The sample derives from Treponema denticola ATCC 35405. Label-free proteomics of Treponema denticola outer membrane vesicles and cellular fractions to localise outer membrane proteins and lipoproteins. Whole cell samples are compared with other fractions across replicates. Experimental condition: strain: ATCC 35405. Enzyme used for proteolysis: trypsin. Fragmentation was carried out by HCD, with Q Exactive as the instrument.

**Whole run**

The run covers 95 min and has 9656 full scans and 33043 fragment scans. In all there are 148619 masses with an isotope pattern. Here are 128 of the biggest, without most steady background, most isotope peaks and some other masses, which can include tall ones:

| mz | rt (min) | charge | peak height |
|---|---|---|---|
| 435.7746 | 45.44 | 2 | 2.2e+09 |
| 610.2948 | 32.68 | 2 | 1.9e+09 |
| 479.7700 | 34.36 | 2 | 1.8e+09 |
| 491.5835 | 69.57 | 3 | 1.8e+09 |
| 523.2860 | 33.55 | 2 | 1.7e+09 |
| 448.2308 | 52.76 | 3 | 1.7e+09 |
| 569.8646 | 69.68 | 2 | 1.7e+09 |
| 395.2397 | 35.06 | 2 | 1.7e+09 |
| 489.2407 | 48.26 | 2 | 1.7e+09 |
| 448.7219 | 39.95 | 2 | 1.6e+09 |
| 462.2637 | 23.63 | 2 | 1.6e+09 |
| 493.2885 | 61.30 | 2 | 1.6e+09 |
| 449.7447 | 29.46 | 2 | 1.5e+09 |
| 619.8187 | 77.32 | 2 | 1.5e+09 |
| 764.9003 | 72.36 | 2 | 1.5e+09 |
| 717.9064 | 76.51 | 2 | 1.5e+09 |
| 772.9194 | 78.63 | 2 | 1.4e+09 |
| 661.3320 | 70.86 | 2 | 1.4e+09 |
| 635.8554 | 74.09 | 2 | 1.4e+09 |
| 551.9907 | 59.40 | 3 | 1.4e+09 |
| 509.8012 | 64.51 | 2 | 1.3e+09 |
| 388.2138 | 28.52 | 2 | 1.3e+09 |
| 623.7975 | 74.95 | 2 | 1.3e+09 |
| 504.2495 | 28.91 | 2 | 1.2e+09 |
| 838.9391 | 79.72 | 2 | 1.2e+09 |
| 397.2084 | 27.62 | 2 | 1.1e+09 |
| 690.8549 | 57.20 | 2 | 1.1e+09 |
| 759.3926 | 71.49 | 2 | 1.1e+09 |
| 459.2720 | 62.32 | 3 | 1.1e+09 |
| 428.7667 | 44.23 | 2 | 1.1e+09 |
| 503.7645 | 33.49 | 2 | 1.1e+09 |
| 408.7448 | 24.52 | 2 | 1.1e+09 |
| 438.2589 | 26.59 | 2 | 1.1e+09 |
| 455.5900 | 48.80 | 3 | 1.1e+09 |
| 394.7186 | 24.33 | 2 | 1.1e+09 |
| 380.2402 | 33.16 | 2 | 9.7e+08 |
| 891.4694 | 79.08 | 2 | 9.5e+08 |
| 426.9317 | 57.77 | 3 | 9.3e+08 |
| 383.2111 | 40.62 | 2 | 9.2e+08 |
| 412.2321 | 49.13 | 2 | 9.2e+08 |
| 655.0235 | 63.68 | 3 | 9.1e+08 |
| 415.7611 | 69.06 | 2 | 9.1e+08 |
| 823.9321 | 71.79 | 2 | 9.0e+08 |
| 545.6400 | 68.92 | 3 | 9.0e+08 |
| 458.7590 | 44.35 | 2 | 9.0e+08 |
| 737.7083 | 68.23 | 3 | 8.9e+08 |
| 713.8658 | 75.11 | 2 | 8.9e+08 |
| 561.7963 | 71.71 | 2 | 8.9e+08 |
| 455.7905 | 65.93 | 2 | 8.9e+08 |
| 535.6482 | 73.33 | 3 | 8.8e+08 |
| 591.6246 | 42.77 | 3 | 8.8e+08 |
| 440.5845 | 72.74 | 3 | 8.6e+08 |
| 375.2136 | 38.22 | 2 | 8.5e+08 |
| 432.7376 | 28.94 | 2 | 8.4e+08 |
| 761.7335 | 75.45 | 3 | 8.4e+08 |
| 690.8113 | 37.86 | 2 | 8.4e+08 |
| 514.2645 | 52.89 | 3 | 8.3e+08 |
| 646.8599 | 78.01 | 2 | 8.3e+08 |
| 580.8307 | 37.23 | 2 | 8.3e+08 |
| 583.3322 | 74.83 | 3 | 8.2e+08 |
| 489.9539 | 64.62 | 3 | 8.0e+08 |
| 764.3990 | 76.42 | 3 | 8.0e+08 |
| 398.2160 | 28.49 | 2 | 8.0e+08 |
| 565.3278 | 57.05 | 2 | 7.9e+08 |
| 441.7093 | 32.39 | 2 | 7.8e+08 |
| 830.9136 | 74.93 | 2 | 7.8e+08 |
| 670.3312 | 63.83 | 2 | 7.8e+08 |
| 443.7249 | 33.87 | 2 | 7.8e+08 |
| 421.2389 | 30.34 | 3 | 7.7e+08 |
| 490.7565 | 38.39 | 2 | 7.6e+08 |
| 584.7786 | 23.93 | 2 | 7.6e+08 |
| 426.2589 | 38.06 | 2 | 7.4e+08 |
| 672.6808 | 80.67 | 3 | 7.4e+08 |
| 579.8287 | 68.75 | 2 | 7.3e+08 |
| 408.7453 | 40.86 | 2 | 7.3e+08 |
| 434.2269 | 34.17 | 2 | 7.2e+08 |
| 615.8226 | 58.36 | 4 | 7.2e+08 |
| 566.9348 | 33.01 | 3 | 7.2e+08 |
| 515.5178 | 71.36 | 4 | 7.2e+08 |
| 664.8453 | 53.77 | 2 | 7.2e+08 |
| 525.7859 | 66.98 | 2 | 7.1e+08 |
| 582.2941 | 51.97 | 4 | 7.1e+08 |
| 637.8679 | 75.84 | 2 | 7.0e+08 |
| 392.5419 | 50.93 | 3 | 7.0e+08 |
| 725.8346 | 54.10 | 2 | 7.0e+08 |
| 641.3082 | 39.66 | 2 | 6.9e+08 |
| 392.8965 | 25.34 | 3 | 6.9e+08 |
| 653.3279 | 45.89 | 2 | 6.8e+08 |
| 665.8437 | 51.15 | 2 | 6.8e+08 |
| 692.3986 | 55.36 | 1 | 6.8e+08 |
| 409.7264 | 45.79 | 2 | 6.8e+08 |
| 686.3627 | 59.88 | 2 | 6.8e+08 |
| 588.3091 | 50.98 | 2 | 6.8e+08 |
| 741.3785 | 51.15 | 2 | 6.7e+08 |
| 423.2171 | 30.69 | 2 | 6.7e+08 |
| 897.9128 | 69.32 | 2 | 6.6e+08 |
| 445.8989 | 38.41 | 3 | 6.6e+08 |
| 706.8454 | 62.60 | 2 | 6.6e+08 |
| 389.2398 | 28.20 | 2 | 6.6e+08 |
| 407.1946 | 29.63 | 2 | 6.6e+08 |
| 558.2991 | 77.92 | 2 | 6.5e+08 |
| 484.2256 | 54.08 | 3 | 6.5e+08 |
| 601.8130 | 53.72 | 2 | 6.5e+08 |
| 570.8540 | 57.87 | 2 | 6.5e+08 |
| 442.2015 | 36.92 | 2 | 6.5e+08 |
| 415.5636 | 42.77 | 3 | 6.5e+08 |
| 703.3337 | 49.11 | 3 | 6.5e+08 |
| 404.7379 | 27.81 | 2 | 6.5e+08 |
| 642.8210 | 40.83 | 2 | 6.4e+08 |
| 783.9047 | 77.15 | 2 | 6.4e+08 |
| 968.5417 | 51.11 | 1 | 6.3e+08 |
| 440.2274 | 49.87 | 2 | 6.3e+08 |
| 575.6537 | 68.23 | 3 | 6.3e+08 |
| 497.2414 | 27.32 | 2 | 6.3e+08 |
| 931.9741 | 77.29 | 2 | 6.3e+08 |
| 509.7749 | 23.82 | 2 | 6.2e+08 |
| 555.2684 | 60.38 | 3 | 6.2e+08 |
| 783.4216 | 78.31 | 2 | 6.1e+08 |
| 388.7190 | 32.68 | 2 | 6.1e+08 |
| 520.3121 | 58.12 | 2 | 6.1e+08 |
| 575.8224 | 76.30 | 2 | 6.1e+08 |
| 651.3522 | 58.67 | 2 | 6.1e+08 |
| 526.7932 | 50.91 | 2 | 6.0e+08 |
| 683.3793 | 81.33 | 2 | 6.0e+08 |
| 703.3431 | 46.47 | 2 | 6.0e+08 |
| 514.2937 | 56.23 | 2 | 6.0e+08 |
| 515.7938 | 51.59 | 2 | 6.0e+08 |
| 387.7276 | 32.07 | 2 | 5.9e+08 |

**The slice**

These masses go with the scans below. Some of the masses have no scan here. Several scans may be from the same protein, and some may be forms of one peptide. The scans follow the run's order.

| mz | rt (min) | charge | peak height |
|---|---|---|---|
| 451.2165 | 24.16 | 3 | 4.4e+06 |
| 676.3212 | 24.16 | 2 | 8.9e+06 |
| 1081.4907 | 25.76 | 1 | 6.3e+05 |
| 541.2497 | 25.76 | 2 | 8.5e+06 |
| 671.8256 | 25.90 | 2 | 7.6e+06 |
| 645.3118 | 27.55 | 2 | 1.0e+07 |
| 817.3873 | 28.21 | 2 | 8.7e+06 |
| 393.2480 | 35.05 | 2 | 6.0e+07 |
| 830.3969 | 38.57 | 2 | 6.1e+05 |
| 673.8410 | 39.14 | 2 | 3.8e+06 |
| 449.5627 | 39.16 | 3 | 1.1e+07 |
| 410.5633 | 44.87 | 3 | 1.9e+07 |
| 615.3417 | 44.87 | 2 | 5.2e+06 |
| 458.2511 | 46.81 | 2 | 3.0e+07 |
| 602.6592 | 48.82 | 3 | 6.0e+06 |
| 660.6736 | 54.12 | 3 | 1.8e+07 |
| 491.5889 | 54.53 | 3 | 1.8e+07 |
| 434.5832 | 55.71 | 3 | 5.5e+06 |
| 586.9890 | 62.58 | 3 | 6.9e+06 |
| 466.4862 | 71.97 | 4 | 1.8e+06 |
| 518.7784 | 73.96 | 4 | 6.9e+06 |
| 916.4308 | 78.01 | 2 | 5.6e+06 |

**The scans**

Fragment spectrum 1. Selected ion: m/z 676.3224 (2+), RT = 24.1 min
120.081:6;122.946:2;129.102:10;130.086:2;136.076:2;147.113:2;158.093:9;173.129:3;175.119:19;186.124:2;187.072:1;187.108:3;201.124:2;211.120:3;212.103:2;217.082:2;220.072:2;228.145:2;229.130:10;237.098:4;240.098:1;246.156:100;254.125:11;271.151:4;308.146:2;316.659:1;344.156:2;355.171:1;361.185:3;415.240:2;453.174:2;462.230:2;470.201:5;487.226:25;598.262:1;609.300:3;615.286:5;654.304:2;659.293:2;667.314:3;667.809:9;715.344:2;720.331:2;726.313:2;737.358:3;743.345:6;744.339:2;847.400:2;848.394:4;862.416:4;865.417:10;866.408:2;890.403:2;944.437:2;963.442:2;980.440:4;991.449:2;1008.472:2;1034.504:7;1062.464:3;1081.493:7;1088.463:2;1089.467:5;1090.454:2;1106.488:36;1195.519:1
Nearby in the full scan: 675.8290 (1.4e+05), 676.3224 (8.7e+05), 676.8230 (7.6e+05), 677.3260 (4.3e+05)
Shortlist:
  NRTDQQFTDAR 0.99
Matched peaks:
* 120.08 = imm. F
* 158.09 = y1-NH3
* 175.12 = y1
* 187.07 = int. DA
* 217.08 = int. TD
* 228.15 = y2-H2O
* 229.13 = y2-NH3
* 246.16 = y2
* 254.13 = b2-NH3
* 271.15 = b2
* 308.15 = b5 2+
* 344.16 = y3-NH3
* 355.17 = b3-NH3
* 361.19 = y3
* 462.23 = y4
* 470.20 = b4-NH3
* 487.23 = b4
* 598.26 = b5-NH3
* 609.30 = y5
* 615.29 = b5
* 667.31 = prec-H2O 2+
* 667.81 = prec-NH3 2+
* 715.34 = a6
* 720.33 = y6-NH3
* 726.31 = b6-NH3
* 737.36 = y6
* 743.35 = b6
* 847.40 = y7-H2O
* 848.39 = y7-NH3
* 865.42 = y7
* 980.44 = y8
* 1081.49 = y9
* 1089.47 = b9-NH3
* 1106.49 = b9

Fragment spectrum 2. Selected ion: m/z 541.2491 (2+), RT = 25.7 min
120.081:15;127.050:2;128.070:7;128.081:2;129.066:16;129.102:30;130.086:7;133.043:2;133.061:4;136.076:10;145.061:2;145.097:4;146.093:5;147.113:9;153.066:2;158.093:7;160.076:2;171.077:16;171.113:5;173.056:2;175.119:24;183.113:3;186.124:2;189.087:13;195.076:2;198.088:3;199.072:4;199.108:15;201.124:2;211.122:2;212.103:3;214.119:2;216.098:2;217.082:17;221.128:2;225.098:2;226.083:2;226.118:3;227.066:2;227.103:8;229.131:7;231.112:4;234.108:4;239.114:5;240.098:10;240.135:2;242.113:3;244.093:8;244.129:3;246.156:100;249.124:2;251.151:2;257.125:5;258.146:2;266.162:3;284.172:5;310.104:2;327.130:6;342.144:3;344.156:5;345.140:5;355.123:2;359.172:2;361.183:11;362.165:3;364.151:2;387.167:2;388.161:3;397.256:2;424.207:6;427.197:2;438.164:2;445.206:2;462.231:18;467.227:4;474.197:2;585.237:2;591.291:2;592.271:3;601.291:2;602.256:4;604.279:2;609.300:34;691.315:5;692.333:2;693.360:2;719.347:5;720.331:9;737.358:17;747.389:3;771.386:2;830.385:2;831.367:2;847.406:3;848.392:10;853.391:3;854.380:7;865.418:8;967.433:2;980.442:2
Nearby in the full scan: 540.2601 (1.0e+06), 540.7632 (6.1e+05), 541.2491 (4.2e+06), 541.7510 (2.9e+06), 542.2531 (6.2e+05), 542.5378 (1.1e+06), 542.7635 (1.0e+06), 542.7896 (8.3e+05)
Against scan 1, the neutral mass is about 270.15 Da lighter. The peaks in common include that scan's y1, y2, y3, y4, y5, y6, y7 and y8. Shifted by that mass: scan 1's b4 to 217.08 (b2 here), b5 to 345.14 (b3 here).
Shortlist:
  TDQQFTDAR 0.99
Matched peaks:
* 120.08 = imm. F
* 158.09 = y1-NH3
* 175.12 = y1
* 189.09 = a2
* 199.07 = b2-H2O
* 216.10 = int. DQ-CO
* 217.08 = b2
* 221.13 = int. FT-CO
* 229.13 = y2-NH3
* 231.11 = int. FT-H2O
* 244.09 = int. DQ
* 246.16 = y2
* 249.12 = int. FT
* 257.13 = int. QQ
* 327.13 = b3-H2O
* 344.16 = y3-NH3
* 345.14 = b3
* 361.18 = y3
* 364.15 = int. FTD
* 424.21 = y7-H2O 2+
* 445.21 = y4-NH3
* 462.23 = y4
* 591.29 = y5-H2O
* 592.27 = y5-NH3
* 602.26 = b5-H2O
* 609.30 = y5
* 719.35 = y6-H2O
* 720.33 = y6-NH3
* 737.36 = y6
* 847.41 = y7-H2O
* 848.39 = y7-NH3
* 865.42 = y7
* 980.44 = y8

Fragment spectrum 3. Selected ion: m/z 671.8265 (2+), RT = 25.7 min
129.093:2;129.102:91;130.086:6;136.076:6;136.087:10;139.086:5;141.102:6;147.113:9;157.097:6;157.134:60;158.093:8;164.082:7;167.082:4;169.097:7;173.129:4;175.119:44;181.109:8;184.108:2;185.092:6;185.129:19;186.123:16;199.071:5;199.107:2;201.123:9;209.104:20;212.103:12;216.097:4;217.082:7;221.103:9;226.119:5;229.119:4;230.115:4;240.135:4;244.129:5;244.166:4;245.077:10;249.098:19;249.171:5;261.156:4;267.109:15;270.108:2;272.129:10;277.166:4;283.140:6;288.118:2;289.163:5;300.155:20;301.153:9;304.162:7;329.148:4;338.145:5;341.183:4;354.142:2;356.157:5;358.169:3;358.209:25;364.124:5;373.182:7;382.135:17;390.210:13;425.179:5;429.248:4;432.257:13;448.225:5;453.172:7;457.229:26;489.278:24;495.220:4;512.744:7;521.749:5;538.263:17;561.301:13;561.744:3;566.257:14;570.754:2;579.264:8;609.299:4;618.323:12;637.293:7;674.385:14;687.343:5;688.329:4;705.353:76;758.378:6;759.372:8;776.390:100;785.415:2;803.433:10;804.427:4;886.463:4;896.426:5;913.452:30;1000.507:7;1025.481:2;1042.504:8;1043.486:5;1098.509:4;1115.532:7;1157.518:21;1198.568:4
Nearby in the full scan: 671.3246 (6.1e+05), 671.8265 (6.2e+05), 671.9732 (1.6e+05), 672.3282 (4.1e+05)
Shortlist:
  AIDEHASEVTNR picked at isotope +1 0.99
Matched peaks:
* 157.13 = a2
* 158.09 = y1-NH3
* 173.13 = int. VT-CO
* 175.12 = y1
* 181.11 = int. HA-CO
* 185.13 = b2
* 199.07 = int. SE-H2O
* 201.12 = int. VT
* 209.10 = int. HA
* 216.10 = int. TN
* 217.08 = int. SE
* 229.12 = int. ID
* 245.08 = int. DE
* 249.10 = int. EH-H2O
* 267.11 = int. EH
* 270.11 = int. ASE-H2O
* 288.12 = int. ASE
* 289.16 = y2
* 300.16 = b3
* 338.15 = int. EHA
* 364.12 = int. DEH-H2O
* 373.18 = y3-NH3
* 382.14 = int. DEH
* 390.21 = y3
* 425.18 = int. EHAS
* 448.23 = y8-H2O 2+
* 453.17 = int. DEHA
* 457.23 = y8 2+
* 489.28 = y4
* 495.22 = int. IDEH
* 512.74 = y9-H2O 2+
* 521.75 = y9 2+
* 538.26 = a5
* 566.26 = b5
* 570.75 = y10-NH3 2+
* 579.26 = y10 2+
* 609.30 = a6
* 618.32 = y5
* 637.29 = b6
* 687.34 = y6-H2O
* 688.33 = y6-NH3
* 705.35 = y6
* 758.38 = y7-H2O
* 776.39 = y7
* 896.43 = y8-NH3
* 913.45 = y8
* 1157.52 = y10

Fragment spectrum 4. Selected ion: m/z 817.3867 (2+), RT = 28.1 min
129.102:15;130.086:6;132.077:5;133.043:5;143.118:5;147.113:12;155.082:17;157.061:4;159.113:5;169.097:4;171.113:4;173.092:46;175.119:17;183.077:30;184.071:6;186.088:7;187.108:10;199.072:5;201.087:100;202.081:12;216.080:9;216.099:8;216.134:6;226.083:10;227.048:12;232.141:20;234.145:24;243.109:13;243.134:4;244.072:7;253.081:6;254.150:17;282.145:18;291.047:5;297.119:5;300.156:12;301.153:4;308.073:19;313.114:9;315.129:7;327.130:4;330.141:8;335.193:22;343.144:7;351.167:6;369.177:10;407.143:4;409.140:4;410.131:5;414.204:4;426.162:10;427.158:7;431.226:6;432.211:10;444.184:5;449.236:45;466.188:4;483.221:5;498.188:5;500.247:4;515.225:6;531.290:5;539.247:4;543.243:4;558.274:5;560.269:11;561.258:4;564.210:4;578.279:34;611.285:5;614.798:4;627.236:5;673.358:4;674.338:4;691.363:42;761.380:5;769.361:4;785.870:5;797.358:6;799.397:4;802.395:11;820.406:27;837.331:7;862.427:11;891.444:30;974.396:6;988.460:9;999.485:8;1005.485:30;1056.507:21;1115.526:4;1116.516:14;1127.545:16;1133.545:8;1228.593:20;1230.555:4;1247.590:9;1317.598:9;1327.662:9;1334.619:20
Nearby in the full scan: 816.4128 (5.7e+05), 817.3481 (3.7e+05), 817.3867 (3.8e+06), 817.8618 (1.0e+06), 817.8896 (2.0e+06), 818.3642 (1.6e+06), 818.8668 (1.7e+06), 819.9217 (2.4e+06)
Shortlist:
  EAVSNQNAELENTSK 0.99
Matched peaks:
* 129.10 = y1-H2O
* 130.09 = y1-NH3
* 143.12 = int. AV-CO
* 147.11 = y1
* 159.11 = int. VS-CO
* 169.10 = int. VS-H2O
* 171.11 = int. AV
* 173.09 = a2
* 183.08 = b2-H2O
* 184.07 = int. SN-H2O
* 186.09 = int. NA
* 187.11 = int. VS
* 201.09 = b2
* 202.08 = int. SN
* 216.10 = int. NT
* 216.13 = y2-H2O
* 234.15 = y2
* 243.11 = int. NQ
* 243.13 = int. EL
* 282.15 = b3-H2O
* 297.12 = int. NAE-H2O
* 300.16 = b3
* 301.15 = int. VSN
* 315.13 = int. NAE
* 330.14 = int. SNQ
* 335.19 = y3
* 369.18 = b4-H2O
* 431.23 = y4-H2O
* 432.21 = y4-NH3
* 444.18 = int. SNQN
* 449.24 = y4
* 483.22 = b5-H2O
* 558.27 = y10-H2O 2+
* 560.27 = y5-H2O
* 578.28 = y5
* 611.29 = b6-H2O
* 673.36 = y6-H2O
* 674.34 = y6-NH3
* 691.36 = y6
* 802.40 = y7-H2O
* 820.41 = y7
* 891.44 = y8
* 988.46 = y9-NH3
* 1005.49 = y9
* 1115.53 = y10-H2O
* 1116.52 = y10-NH3
* 1133.55 = y10
* 1230.56 = y11-NH3
* 1247.59 = y11
* 1317.60 = y12-NH3
* 1334.62 = y12

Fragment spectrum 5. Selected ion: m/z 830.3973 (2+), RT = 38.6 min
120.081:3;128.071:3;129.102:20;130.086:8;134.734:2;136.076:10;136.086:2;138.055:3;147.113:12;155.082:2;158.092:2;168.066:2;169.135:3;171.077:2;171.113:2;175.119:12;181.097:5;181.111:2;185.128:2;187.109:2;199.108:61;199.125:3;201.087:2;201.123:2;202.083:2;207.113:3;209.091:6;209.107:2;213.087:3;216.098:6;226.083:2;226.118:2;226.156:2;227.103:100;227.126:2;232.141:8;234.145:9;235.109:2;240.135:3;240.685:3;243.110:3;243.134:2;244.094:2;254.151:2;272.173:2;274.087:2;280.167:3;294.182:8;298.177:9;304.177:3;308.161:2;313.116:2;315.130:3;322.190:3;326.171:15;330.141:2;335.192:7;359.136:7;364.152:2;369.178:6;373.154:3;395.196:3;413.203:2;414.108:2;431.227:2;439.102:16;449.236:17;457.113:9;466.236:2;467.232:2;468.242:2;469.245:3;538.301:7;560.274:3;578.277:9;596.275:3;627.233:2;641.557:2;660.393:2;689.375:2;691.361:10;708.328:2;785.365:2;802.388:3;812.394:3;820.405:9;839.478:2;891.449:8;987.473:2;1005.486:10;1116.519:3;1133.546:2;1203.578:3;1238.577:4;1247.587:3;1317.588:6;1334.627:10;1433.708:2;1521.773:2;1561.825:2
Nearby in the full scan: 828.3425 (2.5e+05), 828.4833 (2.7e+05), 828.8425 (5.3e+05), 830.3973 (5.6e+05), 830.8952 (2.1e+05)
Compared with scan 4, the neutral mass is about 26.02 Da heavier. Shared peaks include scan 4's y5, y6, y7, y8, y9, y10, y11 and y12. Shifted by that mass: that scan's b2 to 227.10, b3 to 326.17.
Shortlist:
  [Delta:H(2)C(2)]-EAVSNQNAELENTSK 0.85
Matched peaks:
* 128.07 = a1
* 129.10 = y1-H2O
* 130.09 = y1-NH3
* 147.11 = y1
* 171.11 = int. AV
* 187.11 = int. VS
* 199.11 = a2
* 201.09 = int. AE
* 202.08 = int. SN
* 209.09 = b2-H2O
* 216.10 = int. NT
* 226.08 = int. EN-H2O
* 227.10 = b2
* 234.15 = y2
* 243.11 = int. NQ
* 243.13 = int. EL
* 244.09 = int. EN
* 298.18 = a3
* 308.16 = b3-H2O
* 315.13 = int. NAE
* 326.17 = b3
* 330.14 = int. SNQ
* 335.19 = y3
* 395.20 = b4-H2O
* 413.20 = b4
* 431.23 = y4-H2O
* 449.24 = y4
* 560.27 = y5-H2O
* 578.28 = y5
* 691.36 = y6
* 802.39 = y7-H2O
* 820.41 = y7
* 891.45 = y8
* 987.47 = y9-H2O
* 1005.49 = y9
* 1116.52 = y10-NH3
* 1133.55 = y10
* 1247.59 = y11
* 1317.59 = y12-NH3
* 1334.63 = y12

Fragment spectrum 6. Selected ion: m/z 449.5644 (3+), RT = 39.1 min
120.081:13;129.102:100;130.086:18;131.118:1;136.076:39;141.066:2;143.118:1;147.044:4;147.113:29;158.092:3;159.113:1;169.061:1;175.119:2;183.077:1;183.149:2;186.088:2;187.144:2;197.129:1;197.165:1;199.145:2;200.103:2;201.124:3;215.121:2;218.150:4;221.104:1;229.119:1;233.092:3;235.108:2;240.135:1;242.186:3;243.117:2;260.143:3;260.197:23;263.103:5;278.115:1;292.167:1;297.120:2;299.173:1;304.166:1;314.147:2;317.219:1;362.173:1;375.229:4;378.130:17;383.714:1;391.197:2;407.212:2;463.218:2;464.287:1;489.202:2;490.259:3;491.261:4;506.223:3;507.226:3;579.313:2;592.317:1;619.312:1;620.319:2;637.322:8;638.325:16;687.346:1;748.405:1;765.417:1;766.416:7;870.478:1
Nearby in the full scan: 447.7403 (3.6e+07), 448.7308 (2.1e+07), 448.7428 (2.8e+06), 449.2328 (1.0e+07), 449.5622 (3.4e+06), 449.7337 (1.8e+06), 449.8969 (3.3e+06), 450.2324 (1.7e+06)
Shortlist:
  YNAQYKDFVAK 0.99
Matched peaks:
* 120.08 = imm. F
* 129.10 = y1-H2O
* 130.09 = y1-NH3
* 136.08 = imm. Y
* 147.11 = y1
* 159.11 = y3 2+
* 201.12 = y2-NH3
* 218.15 = y2
* 278.12 = b2
* 314.15 = int. NAQ
* 317.22 = y3
* 362.17 = int. DFV
* 391.20 = int. KDF
* 464.29 = y4
* 491.26 = y8-NH3 2+
* 507.23 = b8-NH3 2+
* 579.31 = y5
* 592.32 = y10 2+
* 870.48 = y7

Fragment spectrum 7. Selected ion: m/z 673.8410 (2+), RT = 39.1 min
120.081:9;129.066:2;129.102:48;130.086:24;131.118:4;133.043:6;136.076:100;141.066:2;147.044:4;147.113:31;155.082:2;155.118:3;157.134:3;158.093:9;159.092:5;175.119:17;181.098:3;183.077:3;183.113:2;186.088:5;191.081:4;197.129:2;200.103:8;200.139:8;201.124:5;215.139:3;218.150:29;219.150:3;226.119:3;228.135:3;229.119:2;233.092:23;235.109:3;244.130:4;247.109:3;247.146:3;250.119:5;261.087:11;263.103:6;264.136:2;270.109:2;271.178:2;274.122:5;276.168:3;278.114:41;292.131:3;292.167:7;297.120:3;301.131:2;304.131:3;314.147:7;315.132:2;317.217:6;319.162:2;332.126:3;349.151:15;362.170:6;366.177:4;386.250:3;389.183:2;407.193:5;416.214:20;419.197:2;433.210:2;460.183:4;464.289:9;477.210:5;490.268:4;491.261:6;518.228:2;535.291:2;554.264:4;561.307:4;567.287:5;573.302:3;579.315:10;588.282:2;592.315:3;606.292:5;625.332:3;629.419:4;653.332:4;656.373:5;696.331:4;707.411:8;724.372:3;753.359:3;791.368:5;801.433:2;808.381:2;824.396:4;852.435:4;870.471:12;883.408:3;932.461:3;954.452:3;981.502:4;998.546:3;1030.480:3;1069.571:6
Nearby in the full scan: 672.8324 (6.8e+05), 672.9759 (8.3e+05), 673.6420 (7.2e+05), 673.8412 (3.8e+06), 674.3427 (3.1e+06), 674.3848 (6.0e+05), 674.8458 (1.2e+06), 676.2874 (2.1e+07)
The same neutral mass as scan 6, in a different charge state and at about the same time. Shared peaks include that scan's b2, y1, y2, y3, y4, y5, y7 and y10 2+.
Shortlist:
  YNAQYKDFVAK 0.99
Matched peaks:
* 120.08 = imm. F
* 129.10 = y1-H2O
* 130.09 = y1-NH3
* 136.08 = imm. Y
* 147.11 = y1
* 158.09 = int. NA-CO
* 186.09 = int. NA
* 200.10 = int. AQ
* 200.14 = y2-H2O
* 201.12 = y2-NH3
* 218.15 = y2
* 219.15 = int. FV-CO
* 235.11 = int. DF-CO
* 244.13 = int. KD
* 247.15 = int. FV
* 250.12 = a2
* 261.09 = b2-NH3
* 263.10 = int. DF
* 264.14 = int. QY-CO
* 278.11 = b2
* 292.13 = int. QY
* 292.17 = int. YK
* 314.15 = int. NAQ
* 317.22 = y3
* 332.13 = b3-NH3
* 349.15 = b3
* 362.17 = int. DFV
* 407.19 = int. YKD
* 433.21 = int. DFVA
* 460.18 = b4-NH3
* 464.29 = y4
* 477.21 = b4
* 490.27 = int. KDFV
* 491.26 = y8-NH3 2+
* 535.29 = y9 2+
* 554.26 = int. YKDF
* 561.31 = y5-H2O
* 579.32 = y5
* 592.32 = y10 2+
* 707.41 = y6
* 870.47 = y7
* 883.41 = b7
* 981.50 = y8-NH3
* 998.55 = y8
* 1030.48 = b8
* 1069.57 = y9

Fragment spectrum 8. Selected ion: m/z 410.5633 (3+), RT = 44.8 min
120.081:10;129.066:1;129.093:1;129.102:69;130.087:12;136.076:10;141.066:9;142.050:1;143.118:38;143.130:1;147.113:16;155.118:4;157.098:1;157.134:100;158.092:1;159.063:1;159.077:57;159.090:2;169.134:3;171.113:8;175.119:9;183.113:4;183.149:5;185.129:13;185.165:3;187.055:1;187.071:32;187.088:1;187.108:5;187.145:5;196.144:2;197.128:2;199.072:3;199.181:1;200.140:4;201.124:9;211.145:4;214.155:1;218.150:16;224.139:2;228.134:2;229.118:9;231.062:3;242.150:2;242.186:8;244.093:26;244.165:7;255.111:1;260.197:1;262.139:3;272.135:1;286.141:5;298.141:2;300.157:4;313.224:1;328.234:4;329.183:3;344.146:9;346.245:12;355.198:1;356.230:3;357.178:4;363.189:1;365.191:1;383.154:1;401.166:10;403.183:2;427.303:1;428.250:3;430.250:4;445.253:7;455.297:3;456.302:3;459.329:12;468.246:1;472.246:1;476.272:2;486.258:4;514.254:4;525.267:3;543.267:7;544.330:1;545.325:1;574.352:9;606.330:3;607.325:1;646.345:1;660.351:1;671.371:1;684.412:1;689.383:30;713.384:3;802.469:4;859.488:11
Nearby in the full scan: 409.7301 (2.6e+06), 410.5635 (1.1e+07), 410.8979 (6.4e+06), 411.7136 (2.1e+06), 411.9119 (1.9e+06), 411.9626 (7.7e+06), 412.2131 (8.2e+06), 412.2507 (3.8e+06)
Shortlist:
  AIDAGIDDLKAK 0.99
Matched peaks:
* 129.10 = y1-H2O
* 130.09 = y1-NH3
* 147.11 = y1
* 157.13 = a2
* 185.13 = b2
* 200.14 = y2-H2O
* 201.12 = y2-NH3
* 218.15 = y2
* 242.15 = int. AGI
* 244.09 = int. DAG
* 286.14 = int. GID
* 300.16 = b3
* 313.22 = int. LKA
* 328.23 = y3-H2O
* 344.15 = int. IDD
* 346.25 = y3
* 357.18 = int. IDAG
* 401.17 = int. GIDD
* 428.25 = int. DLKA
* 430.25 = y8 2+
* 459.33 = y4
* 574.35 = y5
* 671.37 = y6-H2O
* 689.38 = y6
* 802.47 = y7
* 859.49 = y8

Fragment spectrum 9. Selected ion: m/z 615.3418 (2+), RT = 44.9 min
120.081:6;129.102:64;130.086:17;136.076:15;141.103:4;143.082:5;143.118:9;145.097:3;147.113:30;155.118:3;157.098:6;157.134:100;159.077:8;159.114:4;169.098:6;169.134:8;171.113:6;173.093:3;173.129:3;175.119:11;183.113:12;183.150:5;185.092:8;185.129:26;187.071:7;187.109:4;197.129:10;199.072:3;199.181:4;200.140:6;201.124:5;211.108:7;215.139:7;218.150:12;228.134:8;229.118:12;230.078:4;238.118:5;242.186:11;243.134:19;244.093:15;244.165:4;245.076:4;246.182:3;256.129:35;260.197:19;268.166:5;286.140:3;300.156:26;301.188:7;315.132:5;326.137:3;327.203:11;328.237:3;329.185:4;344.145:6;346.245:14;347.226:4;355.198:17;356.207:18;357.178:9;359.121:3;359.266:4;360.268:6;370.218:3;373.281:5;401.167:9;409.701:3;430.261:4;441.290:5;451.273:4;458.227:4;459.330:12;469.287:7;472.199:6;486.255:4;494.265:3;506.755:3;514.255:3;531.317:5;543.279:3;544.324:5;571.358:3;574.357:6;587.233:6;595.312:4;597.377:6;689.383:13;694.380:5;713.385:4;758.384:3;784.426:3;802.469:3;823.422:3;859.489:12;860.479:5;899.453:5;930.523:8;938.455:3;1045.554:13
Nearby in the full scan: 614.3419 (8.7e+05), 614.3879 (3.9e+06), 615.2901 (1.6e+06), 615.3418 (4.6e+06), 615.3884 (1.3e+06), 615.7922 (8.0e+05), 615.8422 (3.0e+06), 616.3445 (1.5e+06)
The same neutral mass as scan 8, at another charge and at about the same time. Recurring here: scan 8's y1, y2, y3, y4, y5, y6, y7 and y8.
Shortlist:
  AIDAGIDDLKAK 0.99
Matched peaks:
* 129.10 = y1-H2O
* 130.09 = y1-NH3
* 147.11 = y1
* 157.13 = a2
* 185.13 = b2
* 200.14 = y2-H2O
* 201.12 = y2-NH3
* 218.15 = y2
* 244.09 = int. DAG
* 286.14 = int. GID
* 300.16 = b3
* 328.24 = y3-H2O
* 344.15 = int. IDD
* 346.25 = y3
* 357.18 = int. IDAG
* 401.17 = int. GIDD
* 459.33 = y4
* 574.36 = y5
* 689.38 = y6
* 802.47 = y7
* 859.49 = y8
* 930.52 = y9
* 1045.55 = y10

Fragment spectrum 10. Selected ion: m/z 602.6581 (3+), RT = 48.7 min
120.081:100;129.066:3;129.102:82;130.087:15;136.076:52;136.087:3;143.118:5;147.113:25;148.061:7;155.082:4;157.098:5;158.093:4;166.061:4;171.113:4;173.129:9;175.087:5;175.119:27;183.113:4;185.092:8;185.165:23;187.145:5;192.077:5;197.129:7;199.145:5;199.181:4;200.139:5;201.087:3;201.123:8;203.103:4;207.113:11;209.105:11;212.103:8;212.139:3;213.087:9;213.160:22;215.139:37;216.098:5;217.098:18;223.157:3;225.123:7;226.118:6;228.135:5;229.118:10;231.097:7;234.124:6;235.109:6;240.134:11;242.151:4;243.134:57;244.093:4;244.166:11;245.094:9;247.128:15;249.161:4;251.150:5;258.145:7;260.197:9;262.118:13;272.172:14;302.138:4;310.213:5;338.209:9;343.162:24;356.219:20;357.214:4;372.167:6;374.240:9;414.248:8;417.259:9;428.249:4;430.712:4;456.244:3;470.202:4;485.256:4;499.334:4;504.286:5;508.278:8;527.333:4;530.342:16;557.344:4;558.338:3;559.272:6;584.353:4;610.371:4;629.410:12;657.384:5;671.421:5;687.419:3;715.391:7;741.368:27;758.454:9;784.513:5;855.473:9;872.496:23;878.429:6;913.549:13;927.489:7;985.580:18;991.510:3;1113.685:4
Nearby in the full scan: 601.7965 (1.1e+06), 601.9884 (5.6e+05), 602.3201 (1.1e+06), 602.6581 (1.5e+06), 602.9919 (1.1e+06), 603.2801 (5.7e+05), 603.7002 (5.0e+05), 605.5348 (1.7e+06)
Shortlist:
  FNTEAEKLNEVINKR picked at isotope +1 0.99
Matched peaks:
* 120.08 = imm. F
* 158.09 = y1-NH3
* 175.12 = y1
* 234.12 = a2
* 245.09 = b2-NH3
* 262.12 = b2
* 302.14 = int. TEA
* 343.16 = int. NEV
* 417.26 = y3
* 456.24 = int. LNEV
* 530.34 = y4
* 557.34 = y9 2+
* 629.41 = y5
* 657.38 = y11 2+
* 758.45 = y6
* 855.47 = y7-NH3
* 872.50 = y7
* 985.58 = y8
* 1113.69 = y9

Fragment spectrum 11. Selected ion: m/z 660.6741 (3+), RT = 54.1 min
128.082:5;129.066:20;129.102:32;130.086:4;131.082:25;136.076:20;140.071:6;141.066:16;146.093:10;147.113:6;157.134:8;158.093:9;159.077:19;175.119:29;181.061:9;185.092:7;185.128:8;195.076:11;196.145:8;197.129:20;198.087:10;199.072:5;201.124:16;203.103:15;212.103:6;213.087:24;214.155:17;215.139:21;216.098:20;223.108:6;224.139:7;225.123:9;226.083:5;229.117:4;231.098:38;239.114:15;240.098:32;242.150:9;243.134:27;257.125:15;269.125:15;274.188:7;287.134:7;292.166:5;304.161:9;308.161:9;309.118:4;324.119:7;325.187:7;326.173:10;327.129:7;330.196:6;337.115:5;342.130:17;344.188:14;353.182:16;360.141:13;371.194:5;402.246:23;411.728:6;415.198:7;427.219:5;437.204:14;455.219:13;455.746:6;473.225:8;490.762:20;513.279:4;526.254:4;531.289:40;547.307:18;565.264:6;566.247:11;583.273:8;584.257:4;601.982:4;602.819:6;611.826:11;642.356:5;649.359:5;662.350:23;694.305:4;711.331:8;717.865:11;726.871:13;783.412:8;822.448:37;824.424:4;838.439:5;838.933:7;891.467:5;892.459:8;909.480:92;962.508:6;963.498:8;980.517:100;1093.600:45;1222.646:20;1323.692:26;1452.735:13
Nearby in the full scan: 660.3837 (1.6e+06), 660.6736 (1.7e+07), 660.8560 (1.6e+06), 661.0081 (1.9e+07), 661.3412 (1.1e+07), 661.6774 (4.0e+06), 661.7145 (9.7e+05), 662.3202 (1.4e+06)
Shortlist:
  ASQQLETELASYKEQVR 0.99
Matched peaks:
* 131.08 = a2
* 136.08 = imm. Y
* 141.07 = b2-H2O
* 157.13 = int. LA-CO
* 158.09 = y1-NH3
* 159.08 = b2
* 175.12 = y1
* 185.13 = int. LA
* 198.09 = int. SQ-H2O
* 203.10 = int. ET-CO
* 213.09 = int. ET-H2O
* 214.16 = int. QL-CO
* 215.14 = int. LE-CO
* 216.10 = int. SQ
* 225.12 = int. LE-H2O
* 231.10 = int. ET
* 242.15 = int. QL
* 243.13 = int. LE
* 257.13 = int. QQ
* 269.13 = b3-H2O
* 274.19 = y2
* 287.13 = b3
* 292.17 = int. YK
* 330.20 = y5 2+
* 342.13 = int. ETE-H2O
* 353.18 = int. QLE-H2O
* 360.14 = int. ETE
* 371.19 = int. QLE
* 402.25 = y3
* 411.73 = y6 2+
* 415.20 = b4
* 473.23 = int. LETE
* 490.76 = y8 2+
* 513.28 = y4-H2O
* 531.29 = y4
* 547.31 = y9 2+
* 602.82 = y10-H2O 2+
* 611.83 = y10 2+
* 642.36 = y5-NH3
* 662.35 = y11 2+
* 717.87 = y12-H2O 2+
* 726.87 = y12 2+
* 783.41 = y13 2+
* 822.45 = y6
* 838.44 = y14-H2O 2+
* 838.93 = y14-NH3 2+
* 891.47 = y7-H2O
* 892.46 = y7-NH3
* 909.48 = y7
* 962.51 = y8-H2O
* 963.50 = y8-NH3
* 980.52 = y8
* 1093.60 = y9
* 1222.65 = y10
* 1323.69 = y11
* 1452.74 = y12

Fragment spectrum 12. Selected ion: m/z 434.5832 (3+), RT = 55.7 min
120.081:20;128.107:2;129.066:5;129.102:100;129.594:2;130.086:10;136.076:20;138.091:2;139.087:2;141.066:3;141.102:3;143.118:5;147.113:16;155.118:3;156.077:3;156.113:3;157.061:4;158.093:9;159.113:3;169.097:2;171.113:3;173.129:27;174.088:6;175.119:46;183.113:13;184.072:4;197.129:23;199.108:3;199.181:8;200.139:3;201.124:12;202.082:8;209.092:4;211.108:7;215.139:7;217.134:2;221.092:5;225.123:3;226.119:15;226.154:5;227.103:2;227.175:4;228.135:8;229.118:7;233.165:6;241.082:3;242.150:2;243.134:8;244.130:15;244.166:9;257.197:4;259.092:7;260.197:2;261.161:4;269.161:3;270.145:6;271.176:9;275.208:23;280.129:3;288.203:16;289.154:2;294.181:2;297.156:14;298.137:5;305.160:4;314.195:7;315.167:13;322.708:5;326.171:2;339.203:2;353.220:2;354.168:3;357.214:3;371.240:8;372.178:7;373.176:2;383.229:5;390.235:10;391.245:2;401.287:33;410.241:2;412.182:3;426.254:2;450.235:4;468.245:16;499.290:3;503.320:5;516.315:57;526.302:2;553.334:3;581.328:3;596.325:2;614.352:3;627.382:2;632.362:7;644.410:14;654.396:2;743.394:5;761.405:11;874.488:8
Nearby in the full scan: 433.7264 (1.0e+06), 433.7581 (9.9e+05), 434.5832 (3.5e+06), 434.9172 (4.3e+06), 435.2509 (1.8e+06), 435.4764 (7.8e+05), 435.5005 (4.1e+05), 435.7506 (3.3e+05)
Shortlist:
  LNSLIEEIDKK 0.99
Matched peaks:
* 129.10 = y1-H2O
* 129.59 = y2-NH3 2+
* 130.09 = y1-NH3
* 147.11 = y1
* 200.14 = a2
* 211.11 = b2-NH3
* 228.14 = b2
* 257.20 = y2-H2O
* 275.21 = y2
* 297.16 = b3-H2O
* 298.14 = b3-NH3
* 315.17 = b3
* 390.24 = y3
* 410.24 = b4-H2O
* 503.32 = y4
* 614.35 = y5-H2O
* 632.36 = y5
* 743.39 = y6-H2O
* 761.41 = y6
* 874.49 = y7

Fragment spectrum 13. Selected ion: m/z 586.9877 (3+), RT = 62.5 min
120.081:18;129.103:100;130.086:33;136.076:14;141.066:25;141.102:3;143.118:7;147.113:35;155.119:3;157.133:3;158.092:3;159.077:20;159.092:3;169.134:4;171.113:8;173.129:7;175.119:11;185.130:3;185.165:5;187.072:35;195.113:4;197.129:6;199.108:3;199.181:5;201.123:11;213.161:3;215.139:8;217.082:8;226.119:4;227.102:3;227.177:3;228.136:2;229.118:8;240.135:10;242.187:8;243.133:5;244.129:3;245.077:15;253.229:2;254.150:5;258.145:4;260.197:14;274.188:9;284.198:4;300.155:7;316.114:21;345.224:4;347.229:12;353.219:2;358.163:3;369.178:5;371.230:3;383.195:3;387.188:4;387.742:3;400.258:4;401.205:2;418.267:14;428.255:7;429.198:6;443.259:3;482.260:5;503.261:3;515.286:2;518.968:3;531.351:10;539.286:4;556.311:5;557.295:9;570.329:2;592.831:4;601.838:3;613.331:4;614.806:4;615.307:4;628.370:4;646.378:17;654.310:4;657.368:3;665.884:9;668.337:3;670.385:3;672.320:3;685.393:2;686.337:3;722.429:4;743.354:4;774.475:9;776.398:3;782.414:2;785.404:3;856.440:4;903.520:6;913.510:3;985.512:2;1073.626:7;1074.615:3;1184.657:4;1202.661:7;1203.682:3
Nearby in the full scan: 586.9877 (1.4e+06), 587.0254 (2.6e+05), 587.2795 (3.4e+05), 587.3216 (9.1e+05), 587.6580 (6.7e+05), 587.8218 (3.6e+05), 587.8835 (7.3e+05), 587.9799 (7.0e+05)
Shortlist:
  ADELKEGLEKDIASLK 0.99
Matched peaks:
* 129.10 = y1-H2O
* 130.09 = y1-NH3
* 143.12 = int. GL-CO
* 147.11 = y1
* 157.13 = int. IA-CO
* 159.08 = a2
* 171.11 = int. GL
* 185.13 = int. IA
* 187.07 = b2
* 201.12 = y4-NH3 2+
* 215.14 = int. EL-CO
* 217.08 = int. DE-CO
* 229.12 = int. DI
* 240.14 = int. KE-H2O
* 242.19 = y2-H2O
* 243.13 = int. EL
* 244.13 = int. KD
* 245.08 = int. DE
* 258.15 = int. KE
* 260.20 = y2
* 300.16 = int. EGL
* 316.11 = b3
* 347.23 = y3
* 353.22 = int. ELK-H2O
* 358.16 = int. DEL
* 371.23 = int. ELK
* 387.19 = int. DIAS
* 387.74 = y7 2+
* 400.26 = y4-H2O
* 401.21 = a4
* 418.27 = y4
* 429.20 = b4
* 443.26 = y8-H2O 2+
* 531.35 = y5
* 539.29 = b5-H2O
* 557.30 = b5
* 592.83 = y11-H2O 2+
* 601.84 = y11 2+
* 614.81 = b11 2+
* 615.31 = b11 2+ 13C
* 628.37 = y6-H2O
* 646.38 = y6
* 657.37 = y12-NH3 2+
* 665.88 = y12 2+
* 686.34 = b6
* 722.43 = y13 2+
* 743.35 = b7
* 774.48 = y7
* 856.44 = b8
* 903.52 = y8
* 1073.63 = y10
* 1184.66 = y11-H2O
* 1202.66 = y11

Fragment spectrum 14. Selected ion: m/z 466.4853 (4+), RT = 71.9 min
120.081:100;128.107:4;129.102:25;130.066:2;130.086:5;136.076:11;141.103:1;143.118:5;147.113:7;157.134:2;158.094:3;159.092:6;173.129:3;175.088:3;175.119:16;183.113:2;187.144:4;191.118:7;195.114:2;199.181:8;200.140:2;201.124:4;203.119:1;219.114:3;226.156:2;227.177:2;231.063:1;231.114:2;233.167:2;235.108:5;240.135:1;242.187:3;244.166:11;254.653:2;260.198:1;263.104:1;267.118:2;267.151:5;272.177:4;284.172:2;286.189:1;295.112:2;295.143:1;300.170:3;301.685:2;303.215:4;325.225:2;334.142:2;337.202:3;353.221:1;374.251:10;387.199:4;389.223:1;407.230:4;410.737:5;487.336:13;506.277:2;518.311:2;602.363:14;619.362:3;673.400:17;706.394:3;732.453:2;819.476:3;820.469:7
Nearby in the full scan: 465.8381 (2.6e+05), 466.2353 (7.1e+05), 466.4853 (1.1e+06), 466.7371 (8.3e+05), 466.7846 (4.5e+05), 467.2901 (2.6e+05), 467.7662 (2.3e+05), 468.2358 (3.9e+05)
Shortlist:
  LKM[Oxidation]FEDDFFADLAKR picked at isotope +1 0.99
Matched peaks:
* 120.08 = imm. F
* 158.09 = y1-NH3
* 175.12 = y1
* 191.12 = int. FA-CO
* 195.11 = b3 2+
* 200.14 = int. AK
* 219.11 = int. FA
* 231.06 = int. DD
* 235.11 = int. DF-CO
* 242.19 = b2
* 263.10 = int. DF
* 267.12 = int. M[Oxidation]F-CO
* 267.15 = int. FF-CO
* 286.19 = y2-NH3
* 295.11 = int. M[Oxidation]F
* 295.14 = int. FF
* 301.69 = y5 2+
* 303.22 = y2
* 325.23 = b3-CH4SO
* 334.14 = int. FAD
* 337.20 = y6 2+
* 374.25 = y3
* 389.22 = b3
* 410.74 = y7 2+
* 487.34 = y4
* 602.36 = y5
* 673.40 = y6
* 820.47 = y7

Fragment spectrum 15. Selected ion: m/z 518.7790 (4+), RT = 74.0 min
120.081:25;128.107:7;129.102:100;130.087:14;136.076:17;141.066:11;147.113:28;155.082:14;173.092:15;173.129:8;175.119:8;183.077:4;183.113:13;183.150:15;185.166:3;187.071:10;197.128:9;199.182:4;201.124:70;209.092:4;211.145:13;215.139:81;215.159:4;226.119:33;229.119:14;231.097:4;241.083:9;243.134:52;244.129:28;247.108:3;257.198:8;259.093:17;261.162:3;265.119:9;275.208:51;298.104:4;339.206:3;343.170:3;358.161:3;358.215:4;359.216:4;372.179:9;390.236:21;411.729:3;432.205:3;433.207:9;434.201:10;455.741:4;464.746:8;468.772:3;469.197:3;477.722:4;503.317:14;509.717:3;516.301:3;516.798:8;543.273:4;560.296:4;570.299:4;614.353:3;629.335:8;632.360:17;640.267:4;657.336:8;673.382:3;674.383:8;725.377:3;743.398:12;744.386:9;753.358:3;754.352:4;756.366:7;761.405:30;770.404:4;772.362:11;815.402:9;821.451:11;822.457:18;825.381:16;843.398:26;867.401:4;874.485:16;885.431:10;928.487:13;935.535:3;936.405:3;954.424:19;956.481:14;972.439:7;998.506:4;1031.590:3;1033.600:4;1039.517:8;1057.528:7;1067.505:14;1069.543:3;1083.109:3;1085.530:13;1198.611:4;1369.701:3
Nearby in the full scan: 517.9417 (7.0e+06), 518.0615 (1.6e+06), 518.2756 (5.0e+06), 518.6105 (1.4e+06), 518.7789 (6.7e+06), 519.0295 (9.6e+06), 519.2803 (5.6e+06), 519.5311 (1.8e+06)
Compared with scan 12, this peptide measures about 770.36 Da heavier. The peaks in common include scan 12's y1, y2, y3, y4, y5, y6 and y7. Shifted by that mass: that scan's b2 to 998.51 (b9 here), b3 to 1085.53 (b10 here).
Shortlist:
  IEADADRLNSLIEEIDKK 0.99
Matched peaks:
* 129.10 = y1-H2O
* 130.09 = y1-NH3
* 147.11 = y1
* 215.14 = a2
* 243.13 = b2
* 257.20 = y2-H2O
* 275.21 = y2
* 372.18 = int. IEE
* 390.24 = y3
* 503.32 = y4
* 543.27 = b10 2+
* 614.35 = y5-H2O
* 632.36 = y5
* 743.40 = y6-H2O
* 744.39 = y6-NH3
* 753.36 = b7-H2O
* 761.41 = y6
* 822.46 = y14 2+
* 874.49 = y7
* 998.51 = b9
* 1057.53 = a10
* 1067.51 = b10-H2O
* 1085.53 = b10
* 1198.61 = b11
Another precursor seems to contribute: DLEYPLFIKPC[Carbamidomethyl]R (3+, m/z 517.61): y1 175.12, b2 229.12, b3 358.16, y3 432.21, y4 560.30, y5 673.38

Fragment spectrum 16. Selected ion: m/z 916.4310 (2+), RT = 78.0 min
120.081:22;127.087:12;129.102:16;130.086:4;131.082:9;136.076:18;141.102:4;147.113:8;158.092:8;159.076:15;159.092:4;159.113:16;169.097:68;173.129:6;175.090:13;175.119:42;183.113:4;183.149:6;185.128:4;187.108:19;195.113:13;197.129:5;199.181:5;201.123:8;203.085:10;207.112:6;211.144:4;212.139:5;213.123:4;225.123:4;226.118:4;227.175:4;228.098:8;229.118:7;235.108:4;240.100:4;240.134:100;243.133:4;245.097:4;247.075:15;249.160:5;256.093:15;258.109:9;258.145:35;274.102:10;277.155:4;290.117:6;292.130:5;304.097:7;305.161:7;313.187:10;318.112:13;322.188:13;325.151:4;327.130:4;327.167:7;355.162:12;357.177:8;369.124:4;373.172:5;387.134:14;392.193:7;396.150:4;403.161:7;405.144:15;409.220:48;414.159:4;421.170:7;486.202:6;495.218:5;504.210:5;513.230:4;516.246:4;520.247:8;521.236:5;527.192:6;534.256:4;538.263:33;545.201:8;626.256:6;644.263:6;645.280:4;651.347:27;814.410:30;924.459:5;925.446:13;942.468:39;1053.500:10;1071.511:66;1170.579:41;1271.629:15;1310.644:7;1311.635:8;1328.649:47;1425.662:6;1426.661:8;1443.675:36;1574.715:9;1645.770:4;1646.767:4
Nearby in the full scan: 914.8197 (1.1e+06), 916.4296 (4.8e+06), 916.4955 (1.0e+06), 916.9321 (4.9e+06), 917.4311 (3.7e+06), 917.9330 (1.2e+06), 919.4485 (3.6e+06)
Shortlist:
  VSAMDGTVEQYIESFR 0.99
Matched peaks:
* 120.08 = imm. F
* 131.08 = int. SA-CO
* 136.08 = imm. Y
* 158.09 = y1-NH3
* 159.08 = int. SA
* 159.11 = a2
* 169.10 = b2-H2O
* 173.13 = int. TV-CO
* 175.09 = int. AM-CO
* 175.12 = y1
* 183.11 = int. TV-H2O
* 187.11 = b2
* 201.12 = int. TV
* 203.09 = int. AM
* 207.11 = int. SF-CO
* 225.12 = int. IE-H2O
* 229.12 = int. VE
* 235.11 = int. SF
* 240.10 = int. EQ-H2O
* 240.13 = b3-H2O
* 243.13 = int. IE
* 247.08 = int. MD
* 249.16 = int. YI-CO
* 256.09 = int. DGT-H2O
* 258.11 = int. EQ
* 258.15 = b3
* 274.10 = int. DGT
* 277.16 = int. YI
* 290.12 = int. SAM
* 292.13 = int. QY
* 304.10 = int. MDG
* 305.16 = y2-NH3
* 318.11 = int. AMD
* 322.19 = y2
* 357.18 = int. VEQ
* 373.17 = int. DGTV
* 392.19 = y3-NH3
* 403.16 = int. EQY-H2O
* 405.14 = int. SAMD
* 409.22 = y3
* 421.17 = int. EQY
* 486.20 = b5-H2O
* 504.21 = b5
* 520.25 = y4-H2O
* 521.24 = y4-NH3
* 534.26 = int. EQYI
* 538.26 = y4
* 651.35 = y5
* 814.41 = y6
* 924.46 = y7-H2O
* 925.45 = y7-NH3
* 942.47 = y7
* 1053.50 = y8-H2O
* 1071.51 = y8
* 1170.58 = y9
* 1271.63 = y10
* 1310.64 = y11-H2O
* 1328.65 = y11
* 1425.66 = y12-H2O
* 1426.66 = y12-NH3
* 1443.68 = y12
* 1574.72 = y13

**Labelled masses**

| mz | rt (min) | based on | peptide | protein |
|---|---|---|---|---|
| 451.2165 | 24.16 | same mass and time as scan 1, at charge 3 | NRTDQQFTDAR | Uncharacterized protein (Q73KC5) |
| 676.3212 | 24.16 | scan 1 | NRTDQQFTDAR | Uncharacterized protein (Q73KC5) |
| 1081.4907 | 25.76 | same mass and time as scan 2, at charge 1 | TDQQFTDAR | Uncharacterized protein (Q73KC5) |
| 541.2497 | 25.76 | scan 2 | TDQQFTDAR | Uncharacterized protein (Q73KC5) |
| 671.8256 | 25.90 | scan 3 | AIDEHASEVTNR picked at isotope +1 | Uncharacterized protein (Q73KC5) |
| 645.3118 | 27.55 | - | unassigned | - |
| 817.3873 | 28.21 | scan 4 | EAVSNQNAELENTSK | Uncharacterized protein (Q73KC5) |
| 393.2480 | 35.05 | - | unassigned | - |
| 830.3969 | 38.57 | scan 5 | [Delta:H(2)C(2)]-EAVSNQNAELENTSK | Uncharacterized protein (Q73KC5) |
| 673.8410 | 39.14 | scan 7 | YNAQYKDFVAK | Uncharacterized protein (Q73KC5) |
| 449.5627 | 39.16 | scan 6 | YNAQYKDFVAK | Uncharacterized protein (Q73KC5) |
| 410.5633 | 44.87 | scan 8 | AIDAGIDDLKAK | Uncharacterized protein (Q73KC5) |
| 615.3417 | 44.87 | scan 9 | AIDAGIDDLKAK | Uncharacterized protein (Q73KC5) |
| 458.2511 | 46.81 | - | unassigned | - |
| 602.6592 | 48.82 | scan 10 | FNTEAEKLNEVINKR picked at isotope +1 | Uncharacterized protein (Q73KC5) |
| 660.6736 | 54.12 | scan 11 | ASQQLETELASYKEQVR | Uncharacterized protein (Q73KC5) |
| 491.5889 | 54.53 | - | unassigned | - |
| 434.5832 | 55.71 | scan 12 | LNSLIEEIDKK | Uncharacterized protein (Q73KC5) |
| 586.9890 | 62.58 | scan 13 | ADELKEGLEKDIASLK | Uncharacterized protein (Q73KC5) |
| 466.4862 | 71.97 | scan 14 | LKM[Oxidation]FEDDFFADLAKR picked at isotope +1 | Uncharacterized protein (Q73KC5) |
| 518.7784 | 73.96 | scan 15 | IEADADRLNSLIEEIDKK | Uncharacterized protein (Q73KC5) |
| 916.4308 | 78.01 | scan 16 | VSAMDGTVEQYIESFR | Uncharacterized protein (Q73KC5) |

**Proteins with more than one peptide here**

- Scans 1, 2, 3, 4, 5, 6, 7, 8, 9, 10, 11, 12, 13, 14, 15 and 16: 13 peptides of Uncharacterized protein (TDE_2293, Q73KC5). These scans cover residues 440-451, 460-474, 548-563, 573-604, 633-643, 668-678, 703-729, 766-783 and 797-812 of its 1081 residues.